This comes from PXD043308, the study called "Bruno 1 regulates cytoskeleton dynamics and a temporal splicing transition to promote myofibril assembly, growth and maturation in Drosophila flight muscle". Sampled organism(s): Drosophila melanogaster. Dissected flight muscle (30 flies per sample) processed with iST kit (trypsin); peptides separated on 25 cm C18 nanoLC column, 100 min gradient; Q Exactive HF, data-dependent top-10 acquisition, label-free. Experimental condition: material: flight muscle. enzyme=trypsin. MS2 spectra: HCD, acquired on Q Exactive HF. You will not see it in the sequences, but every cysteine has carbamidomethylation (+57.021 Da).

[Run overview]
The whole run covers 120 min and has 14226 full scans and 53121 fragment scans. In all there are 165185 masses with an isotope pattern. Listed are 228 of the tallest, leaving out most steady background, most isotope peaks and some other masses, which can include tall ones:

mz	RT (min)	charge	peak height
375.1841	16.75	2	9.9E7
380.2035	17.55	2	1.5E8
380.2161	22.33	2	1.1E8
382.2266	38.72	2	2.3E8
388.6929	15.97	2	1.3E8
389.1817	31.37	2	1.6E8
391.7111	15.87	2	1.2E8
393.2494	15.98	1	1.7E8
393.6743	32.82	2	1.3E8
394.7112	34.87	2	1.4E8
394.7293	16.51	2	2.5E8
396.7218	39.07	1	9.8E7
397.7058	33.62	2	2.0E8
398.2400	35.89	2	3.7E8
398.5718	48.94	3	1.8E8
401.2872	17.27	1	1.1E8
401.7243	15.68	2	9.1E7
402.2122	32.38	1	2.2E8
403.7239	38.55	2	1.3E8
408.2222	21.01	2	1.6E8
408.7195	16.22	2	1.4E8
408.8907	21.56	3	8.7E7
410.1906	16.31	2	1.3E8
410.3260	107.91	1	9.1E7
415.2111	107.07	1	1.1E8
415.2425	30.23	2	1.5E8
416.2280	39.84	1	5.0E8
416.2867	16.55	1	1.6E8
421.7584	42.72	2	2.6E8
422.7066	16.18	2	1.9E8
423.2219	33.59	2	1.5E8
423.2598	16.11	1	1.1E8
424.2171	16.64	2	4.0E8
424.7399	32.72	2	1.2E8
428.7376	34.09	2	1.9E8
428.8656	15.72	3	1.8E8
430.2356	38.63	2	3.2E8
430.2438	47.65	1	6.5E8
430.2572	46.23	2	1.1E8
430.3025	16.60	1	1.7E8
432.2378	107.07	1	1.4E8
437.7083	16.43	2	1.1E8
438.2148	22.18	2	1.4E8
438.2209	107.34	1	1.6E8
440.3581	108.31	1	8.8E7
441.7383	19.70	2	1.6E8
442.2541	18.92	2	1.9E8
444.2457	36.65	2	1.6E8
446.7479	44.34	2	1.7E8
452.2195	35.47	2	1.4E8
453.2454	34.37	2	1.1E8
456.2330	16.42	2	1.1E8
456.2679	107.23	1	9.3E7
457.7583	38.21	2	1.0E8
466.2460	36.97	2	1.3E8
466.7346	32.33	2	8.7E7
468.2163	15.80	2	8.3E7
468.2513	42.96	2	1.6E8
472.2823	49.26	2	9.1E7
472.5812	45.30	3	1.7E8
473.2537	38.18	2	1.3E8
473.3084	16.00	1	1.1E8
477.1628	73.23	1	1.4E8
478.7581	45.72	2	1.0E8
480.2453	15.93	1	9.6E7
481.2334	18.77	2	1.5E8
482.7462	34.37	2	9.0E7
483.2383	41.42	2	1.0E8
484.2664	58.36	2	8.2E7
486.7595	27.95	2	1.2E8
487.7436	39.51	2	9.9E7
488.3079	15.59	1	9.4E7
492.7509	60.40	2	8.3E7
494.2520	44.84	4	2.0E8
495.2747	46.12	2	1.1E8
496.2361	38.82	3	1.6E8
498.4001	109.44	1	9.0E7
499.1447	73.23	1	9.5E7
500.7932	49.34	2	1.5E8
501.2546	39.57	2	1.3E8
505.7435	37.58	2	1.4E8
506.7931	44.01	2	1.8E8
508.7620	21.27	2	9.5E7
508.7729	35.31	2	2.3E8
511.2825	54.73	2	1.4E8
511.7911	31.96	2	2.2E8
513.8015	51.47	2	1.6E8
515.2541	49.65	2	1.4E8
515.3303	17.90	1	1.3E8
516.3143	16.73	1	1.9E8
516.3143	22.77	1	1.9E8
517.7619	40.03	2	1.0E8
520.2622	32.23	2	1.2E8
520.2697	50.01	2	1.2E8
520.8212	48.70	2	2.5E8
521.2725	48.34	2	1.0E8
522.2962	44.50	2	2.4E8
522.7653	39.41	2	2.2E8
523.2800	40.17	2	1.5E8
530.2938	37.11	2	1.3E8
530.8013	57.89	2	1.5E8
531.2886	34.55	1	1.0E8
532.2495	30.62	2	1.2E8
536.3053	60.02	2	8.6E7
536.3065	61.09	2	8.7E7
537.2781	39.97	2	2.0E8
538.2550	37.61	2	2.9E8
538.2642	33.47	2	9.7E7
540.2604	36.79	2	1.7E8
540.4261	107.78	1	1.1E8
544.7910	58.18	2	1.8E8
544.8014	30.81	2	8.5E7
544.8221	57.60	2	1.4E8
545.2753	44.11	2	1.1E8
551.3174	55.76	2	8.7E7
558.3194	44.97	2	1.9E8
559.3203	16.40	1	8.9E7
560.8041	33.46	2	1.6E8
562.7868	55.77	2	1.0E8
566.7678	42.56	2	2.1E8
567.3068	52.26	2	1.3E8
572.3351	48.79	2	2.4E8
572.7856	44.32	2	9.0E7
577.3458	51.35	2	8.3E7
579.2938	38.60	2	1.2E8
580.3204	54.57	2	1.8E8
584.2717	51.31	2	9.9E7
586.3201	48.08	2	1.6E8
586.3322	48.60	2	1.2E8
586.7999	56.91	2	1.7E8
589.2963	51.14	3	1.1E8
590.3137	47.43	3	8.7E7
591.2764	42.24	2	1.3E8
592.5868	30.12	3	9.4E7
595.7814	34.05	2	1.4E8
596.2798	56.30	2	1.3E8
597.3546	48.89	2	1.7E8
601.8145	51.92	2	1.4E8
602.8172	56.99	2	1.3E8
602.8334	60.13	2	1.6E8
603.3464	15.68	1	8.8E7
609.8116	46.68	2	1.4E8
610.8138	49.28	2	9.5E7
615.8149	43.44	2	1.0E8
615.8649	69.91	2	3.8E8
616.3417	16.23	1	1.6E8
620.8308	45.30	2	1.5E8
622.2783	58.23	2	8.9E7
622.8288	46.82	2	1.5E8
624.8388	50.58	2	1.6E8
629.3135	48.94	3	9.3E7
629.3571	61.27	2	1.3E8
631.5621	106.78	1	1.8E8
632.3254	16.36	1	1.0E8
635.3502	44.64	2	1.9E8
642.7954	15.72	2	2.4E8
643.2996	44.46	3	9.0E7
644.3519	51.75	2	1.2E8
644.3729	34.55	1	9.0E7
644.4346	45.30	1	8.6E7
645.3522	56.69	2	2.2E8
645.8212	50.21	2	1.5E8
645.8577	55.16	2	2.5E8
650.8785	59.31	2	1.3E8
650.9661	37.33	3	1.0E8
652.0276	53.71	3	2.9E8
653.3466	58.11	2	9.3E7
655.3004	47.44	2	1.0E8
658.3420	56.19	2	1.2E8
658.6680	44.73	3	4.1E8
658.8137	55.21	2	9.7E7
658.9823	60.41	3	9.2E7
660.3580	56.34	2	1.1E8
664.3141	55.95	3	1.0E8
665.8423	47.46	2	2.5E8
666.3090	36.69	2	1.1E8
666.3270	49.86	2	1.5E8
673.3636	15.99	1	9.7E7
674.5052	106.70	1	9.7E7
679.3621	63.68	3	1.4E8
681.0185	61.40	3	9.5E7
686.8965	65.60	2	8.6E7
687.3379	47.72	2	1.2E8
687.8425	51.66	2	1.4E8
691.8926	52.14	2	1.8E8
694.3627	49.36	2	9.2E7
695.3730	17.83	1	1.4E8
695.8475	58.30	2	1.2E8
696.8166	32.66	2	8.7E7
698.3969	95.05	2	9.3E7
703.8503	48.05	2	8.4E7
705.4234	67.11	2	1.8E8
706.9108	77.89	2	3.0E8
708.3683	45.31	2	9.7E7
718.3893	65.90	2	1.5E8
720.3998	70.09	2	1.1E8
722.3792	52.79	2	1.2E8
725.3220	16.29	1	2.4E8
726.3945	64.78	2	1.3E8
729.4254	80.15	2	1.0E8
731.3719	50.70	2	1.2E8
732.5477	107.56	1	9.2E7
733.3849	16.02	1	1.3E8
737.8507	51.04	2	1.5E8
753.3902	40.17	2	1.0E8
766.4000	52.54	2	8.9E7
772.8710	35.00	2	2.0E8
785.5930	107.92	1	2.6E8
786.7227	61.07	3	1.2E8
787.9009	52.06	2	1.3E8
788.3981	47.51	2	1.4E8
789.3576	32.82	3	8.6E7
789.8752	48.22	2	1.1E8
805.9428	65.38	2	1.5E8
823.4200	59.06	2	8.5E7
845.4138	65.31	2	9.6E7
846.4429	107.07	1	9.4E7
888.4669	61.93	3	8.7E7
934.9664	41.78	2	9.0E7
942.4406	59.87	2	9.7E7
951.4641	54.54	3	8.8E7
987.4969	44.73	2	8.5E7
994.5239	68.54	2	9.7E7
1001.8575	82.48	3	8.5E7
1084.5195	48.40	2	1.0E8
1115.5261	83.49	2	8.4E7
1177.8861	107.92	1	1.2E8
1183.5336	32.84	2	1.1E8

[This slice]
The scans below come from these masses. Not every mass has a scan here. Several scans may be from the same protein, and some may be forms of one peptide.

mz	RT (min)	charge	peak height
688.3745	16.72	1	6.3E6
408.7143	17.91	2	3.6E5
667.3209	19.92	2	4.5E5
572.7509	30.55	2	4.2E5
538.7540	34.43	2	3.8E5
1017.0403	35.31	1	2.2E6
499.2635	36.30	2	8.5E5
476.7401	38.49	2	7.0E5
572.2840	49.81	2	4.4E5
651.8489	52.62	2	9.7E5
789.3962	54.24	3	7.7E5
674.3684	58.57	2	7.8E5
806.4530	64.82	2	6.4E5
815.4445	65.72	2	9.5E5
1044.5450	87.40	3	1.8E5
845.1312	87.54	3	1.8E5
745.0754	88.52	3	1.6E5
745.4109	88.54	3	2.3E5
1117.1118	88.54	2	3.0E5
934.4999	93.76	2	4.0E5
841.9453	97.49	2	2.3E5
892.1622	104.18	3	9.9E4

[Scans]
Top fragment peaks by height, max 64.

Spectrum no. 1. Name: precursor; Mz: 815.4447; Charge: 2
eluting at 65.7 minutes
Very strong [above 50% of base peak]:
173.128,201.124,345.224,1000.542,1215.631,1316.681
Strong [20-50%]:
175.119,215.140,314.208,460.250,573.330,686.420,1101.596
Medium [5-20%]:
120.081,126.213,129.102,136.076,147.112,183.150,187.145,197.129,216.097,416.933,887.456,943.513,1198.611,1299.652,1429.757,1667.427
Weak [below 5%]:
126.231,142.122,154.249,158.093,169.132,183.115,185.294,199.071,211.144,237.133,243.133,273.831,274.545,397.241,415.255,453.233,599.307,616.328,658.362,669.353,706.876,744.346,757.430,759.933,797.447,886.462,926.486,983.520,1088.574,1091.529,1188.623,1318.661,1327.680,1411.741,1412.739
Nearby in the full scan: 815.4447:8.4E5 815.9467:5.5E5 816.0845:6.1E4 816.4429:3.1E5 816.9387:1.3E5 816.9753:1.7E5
Candidates:
1) TVLTNTGQELIDGLR (high)
From: COP9 signalosome complex subunit 4 (CSN4, Q9V345)
Fragment assignments: {"158.093": "y1-NH3", "173.128": "a2", "175.119": "y1", "183.115": "b2-H2O", "187.145": "internal LT-CO", "197.129": "internal LT-H2O", "201.124": "b2", "215.140": "internal LT", "216.097": "internal TN", "243.133": "internal EL", "314.208": "b3", "345.224": "y3", "397.241": "b4-H2O", "415.255": "b4", "460.250": "y4", "573.330": "y5", "669.353": "b7-H2O", "686.420": "y6", "706.876": "y13-NH3++", "797.447": "y7-H2O", "926.486": "y8-NH3", "943.513": "y8", "983.520": "y9-NH3", "1000.542": "y9", "1101.596": "y10", "1198.611": "y11-NH3", "1215.631": "y11", "1299.652": "y12-NH3", "1316.681": "y12", "1411.741": "y13-H2O", "1412.739": "y13-NH3", "1429.757": "y13"}

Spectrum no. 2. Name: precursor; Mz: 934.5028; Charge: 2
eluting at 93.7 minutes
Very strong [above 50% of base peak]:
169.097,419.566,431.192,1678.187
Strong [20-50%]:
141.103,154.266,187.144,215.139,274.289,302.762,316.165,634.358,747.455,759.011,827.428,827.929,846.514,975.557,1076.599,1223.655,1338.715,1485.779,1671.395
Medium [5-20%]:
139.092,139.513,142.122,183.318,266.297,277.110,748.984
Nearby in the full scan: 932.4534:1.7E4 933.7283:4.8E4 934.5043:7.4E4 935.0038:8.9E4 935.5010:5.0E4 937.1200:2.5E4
Candidates:
1) ITPAFDFTEVICTLLK (high)
From: Intermembrane lipid transfer protein Vps13 (Vps13, A1Z713)
Fragment assignments: {"187.144": "a2", "215.139": "b2", "316.165": "internal PAF", "431.192": "internal PAFD", "634.358": "y5", "747.455": "y6", "827.428": "y14++", "827.929": "y14++ M+1", "846.514": "y7", "975.557": "y8", "1076.599": "y9", "1223.655": "y10", "1338.715": "y11", "1485.779": "y12"}

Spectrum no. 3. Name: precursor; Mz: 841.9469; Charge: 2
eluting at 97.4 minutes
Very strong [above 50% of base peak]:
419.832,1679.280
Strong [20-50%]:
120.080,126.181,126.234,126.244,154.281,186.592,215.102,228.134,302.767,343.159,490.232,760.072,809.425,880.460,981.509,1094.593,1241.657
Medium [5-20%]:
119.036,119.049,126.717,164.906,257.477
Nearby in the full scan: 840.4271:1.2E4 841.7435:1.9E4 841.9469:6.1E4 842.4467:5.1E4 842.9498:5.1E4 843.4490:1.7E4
Candidates:
1) VDLNFLTAIAEMFAK (fairly high)
From: Intermembrane lipid transfer protein Vps13 (Vps13, A1Z713)
Fragment assignments: {"120.080": "imm. F", "215.102": "b2", "343.159": "internal DLN", "490.232": "internal DLNF", "809.425": "y7", "880.460": "y8", "981.509": "y9", "1094.593": "y10", "1241.657": "y11"}

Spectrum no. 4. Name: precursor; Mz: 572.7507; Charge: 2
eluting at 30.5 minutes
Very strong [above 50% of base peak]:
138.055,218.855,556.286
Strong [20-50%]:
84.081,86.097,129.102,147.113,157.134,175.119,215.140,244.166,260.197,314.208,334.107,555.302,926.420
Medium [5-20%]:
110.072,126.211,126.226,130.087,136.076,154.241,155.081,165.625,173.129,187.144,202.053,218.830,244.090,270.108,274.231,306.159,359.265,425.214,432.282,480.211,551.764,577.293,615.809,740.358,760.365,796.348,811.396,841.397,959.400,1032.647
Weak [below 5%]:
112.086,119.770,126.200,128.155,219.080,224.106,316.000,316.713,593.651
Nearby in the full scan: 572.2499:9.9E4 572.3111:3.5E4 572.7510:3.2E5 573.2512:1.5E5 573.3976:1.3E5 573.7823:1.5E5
Candidates:
1) AM[Oxidation]DAYETATR (high)
From: Intermembrane lipid transfer protein Vps13 (Vps13, A1Z713)
Fragment assignments: {"112.086": "imm. R-NH3", "136.076": "imm. Y", "155.081": "b2-CH4SO", "175.119": "y1", "219.080": "b2", "270.108": "b3-CH4SO", "334.107": "b3", "577.293": "y5", "740.358": "y6", "811.396": "y7", "926.420": "y8"}

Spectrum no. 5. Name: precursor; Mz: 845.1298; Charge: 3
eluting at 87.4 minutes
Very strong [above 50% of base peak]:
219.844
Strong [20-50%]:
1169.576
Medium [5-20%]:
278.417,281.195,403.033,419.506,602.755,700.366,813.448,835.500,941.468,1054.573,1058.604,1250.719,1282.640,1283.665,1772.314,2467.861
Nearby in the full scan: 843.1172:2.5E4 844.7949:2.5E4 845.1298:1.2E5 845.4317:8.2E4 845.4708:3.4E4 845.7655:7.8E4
Candidates:
1) IRENALDELDLPVQLIYGYLGK selected as M+1 (fairly high)
From: Intermembrane lipid transfer protein Vps13 (Vps13, A1Z713)
Fragment assignments: {"700.366": "y6", "813.448": "y7", "941.468": "b8", "1169.576": "b10", "1250.719": "y11"}

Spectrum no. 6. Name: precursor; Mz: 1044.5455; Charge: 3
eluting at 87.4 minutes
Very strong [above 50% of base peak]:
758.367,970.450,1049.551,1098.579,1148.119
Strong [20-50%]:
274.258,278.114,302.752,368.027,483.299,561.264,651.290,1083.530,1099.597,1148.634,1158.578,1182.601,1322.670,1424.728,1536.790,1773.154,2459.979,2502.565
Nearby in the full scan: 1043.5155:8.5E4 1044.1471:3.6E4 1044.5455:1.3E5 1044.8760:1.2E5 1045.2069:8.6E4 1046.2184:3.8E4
Candidates:
1) YNSTEQLVVANFEVLQIVLHQECLQR selected as M+1 (low)
From: Intermembrane lipid transfer protein Vps13 (Vps13, A1Z713), if the peptide is right
Fragment assignments: {"278.114": "b2", "970.450": "y7", "1083.530": "y8", "1098.579": "y18++", "1148.119": "y19++", "1182.601": "y9"}

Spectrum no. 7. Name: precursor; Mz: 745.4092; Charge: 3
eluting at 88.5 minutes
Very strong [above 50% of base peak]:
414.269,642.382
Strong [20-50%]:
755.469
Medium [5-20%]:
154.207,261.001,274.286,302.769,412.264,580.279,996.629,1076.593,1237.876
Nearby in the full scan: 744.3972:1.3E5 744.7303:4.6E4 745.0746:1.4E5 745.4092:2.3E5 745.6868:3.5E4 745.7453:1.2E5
Candidates:
1) LYNNITFEELGALLDIPAVK selected as M+1 (low)
From: COP9 signalosome complex subunit 4 (CSN4, Q9V345), if the peptide is right
Fragment assignments: {"414.269": "y4", "642.382": "y6", "755.469": "y7"}

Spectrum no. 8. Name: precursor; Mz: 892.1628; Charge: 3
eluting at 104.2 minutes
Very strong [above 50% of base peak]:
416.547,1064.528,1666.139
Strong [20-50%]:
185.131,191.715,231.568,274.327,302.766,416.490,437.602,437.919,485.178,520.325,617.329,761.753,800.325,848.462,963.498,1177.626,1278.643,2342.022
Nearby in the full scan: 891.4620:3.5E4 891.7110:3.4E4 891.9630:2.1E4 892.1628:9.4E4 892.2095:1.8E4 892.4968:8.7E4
Candidates:
1) ALPGFLGSLVQGVGVTLTDVNDVVFR selected as M+1 (fairly high)
From: Intermembrane lipid transfer protein Vps13 (Vps13, A1Z713)
Fragment assignments: {"185.131": "b2", "520.325": "y4", "617.329": "y5-H2O", "848.462": "y7", "963.498": "y8", "1064.528": "y9", "1177.626": "y10", "1278.643": "y11"}

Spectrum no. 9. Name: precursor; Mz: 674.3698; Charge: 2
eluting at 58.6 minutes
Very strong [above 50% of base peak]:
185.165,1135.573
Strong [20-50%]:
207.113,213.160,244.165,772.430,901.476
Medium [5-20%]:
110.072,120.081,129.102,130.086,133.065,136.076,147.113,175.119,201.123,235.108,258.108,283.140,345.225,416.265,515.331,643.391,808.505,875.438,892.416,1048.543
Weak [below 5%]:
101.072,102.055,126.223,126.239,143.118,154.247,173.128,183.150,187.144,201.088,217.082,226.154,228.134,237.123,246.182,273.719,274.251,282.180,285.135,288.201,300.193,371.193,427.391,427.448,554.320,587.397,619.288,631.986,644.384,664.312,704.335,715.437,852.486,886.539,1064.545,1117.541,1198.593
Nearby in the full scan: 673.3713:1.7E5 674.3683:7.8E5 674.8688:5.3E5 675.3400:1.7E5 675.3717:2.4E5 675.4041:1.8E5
Candidates:
1) VISFEEQVAGIR (high)
From: COP9 signalosome complex subunit 4 (CSN4, Q9V345)
Fragment assignments: {"101.072": "imm. Q", "102.055": "imm. E", "120.081": "imm. F", "173.128": "internal IS-CO", "175.119": "y1", "185.165": "a2", "201.123": "internal IS", "207.113": "internal SF-CO", "213.160": "b2", "228.134": "internal QV", "235.108": "internal SF", "258.108": "internal EQ", "282.180": "b3-H2O", "288.201": "y2", "300.193": "b3", "345.225": "y3", "416.265": "y4", "515.331": "y5", "643.391": "y6", "772.430": "y7", "901.476": "y8", "1048.543": "y9", "1135.573": "y10"}

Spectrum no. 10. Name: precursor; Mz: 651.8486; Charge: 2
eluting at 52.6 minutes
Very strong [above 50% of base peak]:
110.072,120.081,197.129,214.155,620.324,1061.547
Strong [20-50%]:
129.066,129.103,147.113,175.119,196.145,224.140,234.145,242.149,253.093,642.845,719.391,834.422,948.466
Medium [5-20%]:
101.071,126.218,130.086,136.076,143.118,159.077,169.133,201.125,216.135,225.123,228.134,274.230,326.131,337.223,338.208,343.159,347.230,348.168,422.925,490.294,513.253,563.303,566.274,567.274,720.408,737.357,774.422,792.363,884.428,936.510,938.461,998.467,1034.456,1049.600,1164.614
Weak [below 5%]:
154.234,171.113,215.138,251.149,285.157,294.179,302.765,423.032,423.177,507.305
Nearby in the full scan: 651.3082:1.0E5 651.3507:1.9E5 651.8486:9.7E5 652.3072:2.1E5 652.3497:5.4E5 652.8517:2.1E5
Candidates:
1) QILNDVGSELSK (high)
From: COP9 signalosome complex subunit 4 (CSN4, Q9V345)
Fragment assignments: {"101.071": "a1", "129.103": "y1-H2O", "130.086": "y1-NH3", "147.113": "y1", "201.125": "internal LS", "214.155": "a2", "216.135": "y2-H2O", "224.140": "b2-H2O", "225.123": "b2-NH3", "228.134": "internal LN", "234.145": "y2", "242.149": "b2", "337.223": "b3-H2O", "338.208": "b3-NH3", "343.159": "internal LND", "347.230": "y3", "563.303": "y5", "567.274": "b5-NH3", "620.324": "y6", "642.845": "precursor-H2O++", "719.391": "y7", "834.422": "y8", "938.461": "b9-H2O", "948.466": "y9", "1061.547": "y10"}

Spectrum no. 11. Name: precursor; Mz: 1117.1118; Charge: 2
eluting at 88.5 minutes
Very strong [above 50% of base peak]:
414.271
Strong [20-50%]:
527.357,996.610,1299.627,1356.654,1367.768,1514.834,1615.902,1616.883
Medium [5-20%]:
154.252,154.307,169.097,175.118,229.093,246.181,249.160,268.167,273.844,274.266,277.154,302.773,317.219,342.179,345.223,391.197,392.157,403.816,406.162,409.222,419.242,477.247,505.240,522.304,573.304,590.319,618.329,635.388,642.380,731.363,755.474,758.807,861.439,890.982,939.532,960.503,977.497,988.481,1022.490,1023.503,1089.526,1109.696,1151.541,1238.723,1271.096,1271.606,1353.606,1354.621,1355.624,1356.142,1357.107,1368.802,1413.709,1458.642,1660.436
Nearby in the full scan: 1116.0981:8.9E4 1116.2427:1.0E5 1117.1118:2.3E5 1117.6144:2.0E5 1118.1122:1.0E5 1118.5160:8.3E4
Candidates:
1) LYNNITFEELGALLDIPAVK (high)
From: COP9 signalosome complex subunit 4 (CSN4, Q9V345)
Fragment assignments: {"169.097": "internal PA", "229.093": "internal NN", "246.181": "y2", "249.160": "a2", "268.167": "internal PAV", "277.154": "b2", "317.219": "y3", "342.179": "internal NNI", "391.197": "b3", "392.157": "internal YNN", "406.162": "internal FEE", "414.271": "y4", "477.247": "a4", "505.240": "b4", "527.357": "y5", "618.329": "b5", "642.380": "y6", "755.474": "y7", "996.610": "y10", "1109.696": "y11", "1238.723": "y12", "1367.768": "y13", "1514.834": "y14", "1615.902": "y15"}

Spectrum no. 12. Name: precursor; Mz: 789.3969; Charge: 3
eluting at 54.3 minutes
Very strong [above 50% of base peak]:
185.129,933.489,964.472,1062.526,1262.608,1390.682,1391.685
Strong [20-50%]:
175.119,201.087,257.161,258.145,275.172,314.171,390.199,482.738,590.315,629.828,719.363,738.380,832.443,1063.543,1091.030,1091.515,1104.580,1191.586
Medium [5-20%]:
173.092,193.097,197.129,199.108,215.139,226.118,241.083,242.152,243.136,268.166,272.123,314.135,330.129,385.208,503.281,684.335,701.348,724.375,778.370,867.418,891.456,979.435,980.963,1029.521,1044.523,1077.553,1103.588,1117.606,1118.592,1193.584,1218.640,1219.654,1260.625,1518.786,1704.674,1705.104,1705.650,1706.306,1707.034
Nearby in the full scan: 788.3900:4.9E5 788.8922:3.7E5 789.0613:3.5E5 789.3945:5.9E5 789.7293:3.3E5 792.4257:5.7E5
Candidates:
1) AIGYQENAKPTDLPESYEAIR selected as M+1 (fairly high)
From: Intermembrane lipid transfer protein Vps13 (Vps13, A1Z713)
Fragment assignments: {"175.119": "y1", "185.129": "b2", "242.152": "b3", "314.135": "internal PTD", "314.171": "internal EAI", "482.738": "y8++", "701.348": "b13++", "738.380": "y6", "867.418": "y7", "964.472": "y8", "1062.526": "y18++", "1077.553": "y9", "1091.030": "y19++", "1390.682": "y12", "1391.685": "y12 M+1", "1518.786": "y13"}

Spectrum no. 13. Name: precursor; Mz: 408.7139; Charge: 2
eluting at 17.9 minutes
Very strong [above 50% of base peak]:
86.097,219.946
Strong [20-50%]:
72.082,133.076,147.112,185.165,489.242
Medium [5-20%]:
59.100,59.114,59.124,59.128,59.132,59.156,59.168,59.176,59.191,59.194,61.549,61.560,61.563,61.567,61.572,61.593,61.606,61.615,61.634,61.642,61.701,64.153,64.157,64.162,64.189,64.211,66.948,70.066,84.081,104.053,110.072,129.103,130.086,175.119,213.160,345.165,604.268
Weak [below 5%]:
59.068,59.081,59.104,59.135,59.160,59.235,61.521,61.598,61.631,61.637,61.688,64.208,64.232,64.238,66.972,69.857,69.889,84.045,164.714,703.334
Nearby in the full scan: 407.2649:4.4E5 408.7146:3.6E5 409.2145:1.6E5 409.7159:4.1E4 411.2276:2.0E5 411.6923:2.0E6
Candidates:
1) IVDQGER (fairly high)
From: COP9 signalosome complex subunit 4 (CSN4, Q9V345)
Fragment assignments: {"72.082": "imm. V", "84.045": "imm. E-H2O", "86.097": "imm. L/I", "175.119": "y1", "185.165": "a2", "213.160": "b2", "489.242": "y4", "604.268": "y5", "703.334": "y6"}

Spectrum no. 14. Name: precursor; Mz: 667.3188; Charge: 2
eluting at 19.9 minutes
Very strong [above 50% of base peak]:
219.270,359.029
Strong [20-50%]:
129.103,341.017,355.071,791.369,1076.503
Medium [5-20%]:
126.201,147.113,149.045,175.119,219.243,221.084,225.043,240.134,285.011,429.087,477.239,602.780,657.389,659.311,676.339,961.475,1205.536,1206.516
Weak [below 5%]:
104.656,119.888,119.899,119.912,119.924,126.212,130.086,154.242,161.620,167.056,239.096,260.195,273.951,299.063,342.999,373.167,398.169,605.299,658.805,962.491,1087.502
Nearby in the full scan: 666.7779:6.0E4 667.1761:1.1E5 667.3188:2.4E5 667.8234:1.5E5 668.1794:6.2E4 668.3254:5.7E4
Candidates:
1) KEDGLDAQSSQR (high)
From: Intermembrane lipid transfer protein Vps13 (Vps13, A1Z713)
Fragment assignments: {"175.119": "y1", "240.134": "b2-H2O", "373.167": "b3", "477.239": "y4", "605.299": "y5", "658.805": "precursor-NH3++", "659.311": "y6-NH3", "676.339": "y6", "791.369": "y7", "961.475": "y9", "1076.503": "y10", "1205.536": "y11"}

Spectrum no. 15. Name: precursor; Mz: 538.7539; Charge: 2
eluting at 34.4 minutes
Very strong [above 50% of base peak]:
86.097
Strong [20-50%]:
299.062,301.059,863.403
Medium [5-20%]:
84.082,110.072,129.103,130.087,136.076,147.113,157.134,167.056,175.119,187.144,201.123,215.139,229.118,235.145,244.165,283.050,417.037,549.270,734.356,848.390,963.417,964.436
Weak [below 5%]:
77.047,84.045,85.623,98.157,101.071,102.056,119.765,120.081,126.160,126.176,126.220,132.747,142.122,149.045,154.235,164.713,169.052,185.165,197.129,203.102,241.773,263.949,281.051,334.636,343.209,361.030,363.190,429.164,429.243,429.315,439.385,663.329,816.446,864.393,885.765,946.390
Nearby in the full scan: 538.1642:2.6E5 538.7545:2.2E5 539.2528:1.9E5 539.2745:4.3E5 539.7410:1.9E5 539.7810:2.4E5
Candidates:
1) IDNGQWSEK (high)
From: Intermembrane lipid transfer protein Vps13 (Vps13, A1Z713)
Fragment assignments: {"84.045": "imm. E-H2O", "84.082": "imm. K-NH3", "86.097": "imm. L/I", "101.071": "imm. Q", "102.056": "imm. E", "129.103": "y1-H2O", "130.087": "y1-NH3", "147.113": "y1", "201.123": "a2", "229.118": "b2", "363.190": "y3", "549.270": "y4", "734.356": "y6", "848.390": "y7", "946.390": "y8-NH3", "963.417": "y8"}

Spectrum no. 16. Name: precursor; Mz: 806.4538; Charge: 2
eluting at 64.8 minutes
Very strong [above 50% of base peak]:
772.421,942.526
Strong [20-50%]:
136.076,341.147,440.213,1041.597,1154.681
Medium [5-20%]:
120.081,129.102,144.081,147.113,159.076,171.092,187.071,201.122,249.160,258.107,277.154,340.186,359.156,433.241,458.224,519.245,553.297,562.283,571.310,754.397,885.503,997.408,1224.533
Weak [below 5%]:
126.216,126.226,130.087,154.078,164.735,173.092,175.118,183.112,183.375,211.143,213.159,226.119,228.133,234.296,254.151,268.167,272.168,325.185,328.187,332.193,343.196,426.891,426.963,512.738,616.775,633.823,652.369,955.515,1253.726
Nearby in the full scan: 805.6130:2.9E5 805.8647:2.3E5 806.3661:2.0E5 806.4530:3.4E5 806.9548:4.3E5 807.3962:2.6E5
Candidates:
1) DAATVLVGIPLETGQK (high)
From: COP9 signalosome complex subunit 4 (CSN4, Q9V345)
Fragment assignments: {"129.102": "y1-H2O", "130.087": "y1-NH3", "147.113": "y1", "159.076": "a2", "173.092": "internal AT", "183.112": "internal TV-H2O", "187.071": "b2", "201.122": "internal TV", "211.143": "internal IP", "213.159": "internal VL", "258.107": "b3", "268.167": "internal GIP", "332.193": "y3", "340.186": "internal PLE", "341.147": "b4-H2O", "343.196": "internal AATV", "359.156": "b4", "433.241": "y4", "440.213": "b5-H2O", "458.224": "b5", "553.297": "b6-H2O", "562.283": "y5", "571.310": "b6", "652.369": "b7-H2O", "772.421": "y7", "885.503": "y8", "942.526": "y9", "1041.597": "y10", "1154.681": "y11"}

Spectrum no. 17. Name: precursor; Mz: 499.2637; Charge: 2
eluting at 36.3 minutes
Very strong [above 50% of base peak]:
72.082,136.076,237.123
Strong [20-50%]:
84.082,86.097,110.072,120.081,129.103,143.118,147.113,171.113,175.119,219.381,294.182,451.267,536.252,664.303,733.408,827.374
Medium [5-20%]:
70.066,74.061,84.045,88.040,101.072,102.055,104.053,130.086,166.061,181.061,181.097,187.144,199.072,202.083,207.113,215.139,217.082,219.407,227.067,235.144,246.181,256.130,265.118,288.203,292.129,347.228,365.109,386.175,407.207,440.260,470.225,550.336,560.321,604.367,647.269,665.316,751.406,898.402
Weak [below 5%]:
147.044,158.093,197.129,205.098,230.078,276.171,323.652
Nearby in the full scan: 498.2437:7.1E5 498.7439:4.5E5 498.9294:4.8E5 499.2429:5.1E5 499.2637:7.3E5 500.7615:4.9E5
Candidates:
1) TYESVATVK (high)
From: Intermembrane lipid transfer protein Vps13 (Vps13, A1Z713)
Fragment assignments: {"72.082": "imm. V", "74.061": "a1", "84.045": "imm. E-H2O", "84.082": "imm. K-NH3", "102.055": "imm. E", "129.103": "y1-H2O", "130.086": "y1-NH3", "136.076": "imm. Y", "147.113": "y1", "237.123": "a2", "246.181": "y2", "265.118": "b2", "347.228": "y3", "604.367": "y6", "733.408": "y7"}
Probably mixed in: VAYQEMTR, 2+, precursor 499.24. Ions: b2 171.113, y1 175.119, y3 407.207, y4 536.252, y5 664.303, y6 827.374, y7 898.402

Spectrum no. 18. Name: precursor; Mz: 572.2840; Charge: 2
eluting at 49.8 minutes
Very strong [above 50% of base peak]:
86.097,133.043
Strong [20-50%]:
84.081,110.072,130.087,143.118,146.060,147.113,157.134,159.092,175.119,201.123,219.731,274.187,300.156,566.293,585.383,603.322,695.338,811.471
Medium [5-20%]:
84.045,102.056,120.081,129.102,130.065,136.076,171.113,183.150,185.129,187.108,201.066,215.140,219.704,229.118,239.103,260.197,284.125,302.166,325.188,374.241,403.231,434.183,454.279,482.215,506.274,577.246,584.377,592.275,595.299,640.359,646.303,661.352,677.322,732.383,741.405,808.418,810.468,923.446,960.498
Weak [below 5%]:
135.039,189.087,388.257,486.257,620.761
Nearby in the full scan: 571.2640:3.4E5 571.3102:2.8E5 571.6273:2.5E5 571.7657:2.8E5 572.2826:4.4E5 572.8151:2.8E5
Candidates:
1) ESWTWGHIK (high)
From: Intermembrane lipid transfer protein Vps13 (Vps13, A1Z713)
Fragment assignments: {"84.045": "imm. E-H2O", "84.081": "imm. K-NH3", "86.097": "imm. L/I", "102.056": "a1", "110.072": "imm. H", "129.102": "y1-H2O", "130.087": "y1-NH3", "147.113": "y1", "159.092": "imm. W", "189.087": "a2", "260.197": "y2", "454.279": "y4", "482.215": "internal TWGH", "640.359": "y5", "741.405": "y6"}
Probably mixed in: ALDLASADAAVK, 2+, precursor 572.81. Ions: b2 185.129, b3 300.156, y4 388.257, y7 661.352, y10 960.498

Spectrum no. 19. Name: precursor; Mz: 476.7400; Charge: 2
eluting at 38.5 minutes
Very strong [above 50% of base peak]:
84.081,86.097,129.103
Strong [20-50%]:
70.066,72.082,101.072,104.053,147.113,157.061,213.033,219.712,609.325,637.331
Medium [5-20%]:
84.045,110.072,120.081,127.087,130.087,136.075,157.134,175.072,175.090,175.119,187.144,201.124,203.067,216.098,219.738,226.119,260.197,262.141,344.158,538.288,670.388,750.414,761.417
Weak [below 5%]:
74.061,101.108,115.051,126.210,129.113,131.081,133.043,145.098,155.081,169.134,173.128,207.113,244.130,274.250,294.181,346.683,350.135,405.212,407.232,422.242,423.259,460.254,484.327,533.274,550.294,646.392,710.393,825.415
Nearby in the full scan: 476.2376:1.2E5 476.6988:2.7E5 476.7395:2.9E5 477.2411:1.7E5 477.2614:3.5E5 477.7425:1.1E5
Candidates:
1) SDLSQQFK (high)
From: Intermembrane lipid transfer protein Vps13 (Vps13, A1Z713)
Fragment assignments: {"84.045": "imm. Q-NH3", "84.081": "imm. K-NH3", "86.097": "imm. L/I", "101.072": "imm. Q", "101.108": "imm. K", "120.081": "imm. F", "129.103": "y1-H2O", "130.087": "y1-NH3", "147.113": "y1", "175.072": "a2", "203.067": "b2", "294.181": "y2", "344.158": "internal SQQ", "405.212": "y3-NH3", "422.242": "y3", "533.274": "y4-NH3", "550.294": "y4", "637.331": "y5", "750.414": "y6"}

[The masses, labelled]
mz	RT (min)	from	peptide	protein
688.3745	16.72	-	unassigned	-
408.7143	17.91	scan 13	IVDQGER	CSN4
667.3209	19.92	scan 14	KEDGLDAQSSQR	Vps13
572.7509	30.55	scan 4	AM[Oxidation]DAYETATR	Vps13
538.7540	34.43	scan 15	IDNGQWSEK	Vps13
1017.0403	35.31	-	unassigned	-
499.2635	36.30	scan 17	TYESVATVK	Vps13
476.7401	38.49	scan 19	SDLSQQFK	Vps13
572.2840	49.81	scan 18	ESWTWGHIK	Vps13
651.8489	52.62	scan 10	QILNDVGSELSK	CSN4
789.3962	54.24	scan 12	AIGYQENAKPTDLPESYEAIR selected as M+1	Vps13
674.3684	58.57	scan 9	VISFEEQVAGIR	CSN4
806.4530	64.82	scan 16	DAATVLVGIPLETGQK	CSN4
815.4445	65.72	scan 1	TVLTNTGQELIDGLR	CSN4
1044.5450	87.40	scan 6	YNSTEQLVVANFEVLQIVLHQECLQR selected as M+1 (uncertain)	Vps13, if the peptide is right
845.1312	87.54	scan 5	IRENALDELDLPVQLIYGYLGK selected as M+1	Vps13
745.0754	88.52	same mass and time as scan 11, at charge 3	LYNNITFEELGALLDIPAVK	CSN4
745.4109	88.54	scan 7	LYNNITFEELGALLDIPAVK selected as M+1 (uncertain)	CSN4, if the peptide is right
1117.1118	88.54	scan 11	LYNNITFEELGALLDIPAVK	CSN4
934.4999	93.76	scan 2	ITPAFDFTEVICTLLK	Vps13
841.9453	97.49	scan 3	VDLNFLTAIAEMFAK	Vps13
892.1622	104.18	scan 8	ALPGFLGSLVQGVGVTLTDVNDVVFR selected as M+1	Vps13

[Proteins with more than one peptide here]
- Scans 1, 9, 10, 11, 13 and 16: 6 peptides of COP9 signalosome complex subunit 4 (CSN4, Q9V345). These scans cover residues 39-53, 71-82, 103-114, 129-144, 223-229 and 322-341 of its 407 residues. Scan 7 may belong here too.
- Scans 2, 3, 4, 5, 8, 12, 14, 15, 17, 18 and 19: 11 peptides of Intermembrane lipid transfer protein Vps13 (Vps13, A1Z713). These scans cover residues 43-64, 225-232, 347-355, 462-482, 941-949, 1239-1248, 2241-2252, 2408-2416, 2511-2526, 2855-2869 and 2930-2955 of its 3321 residues. Scan 6 may belong here too.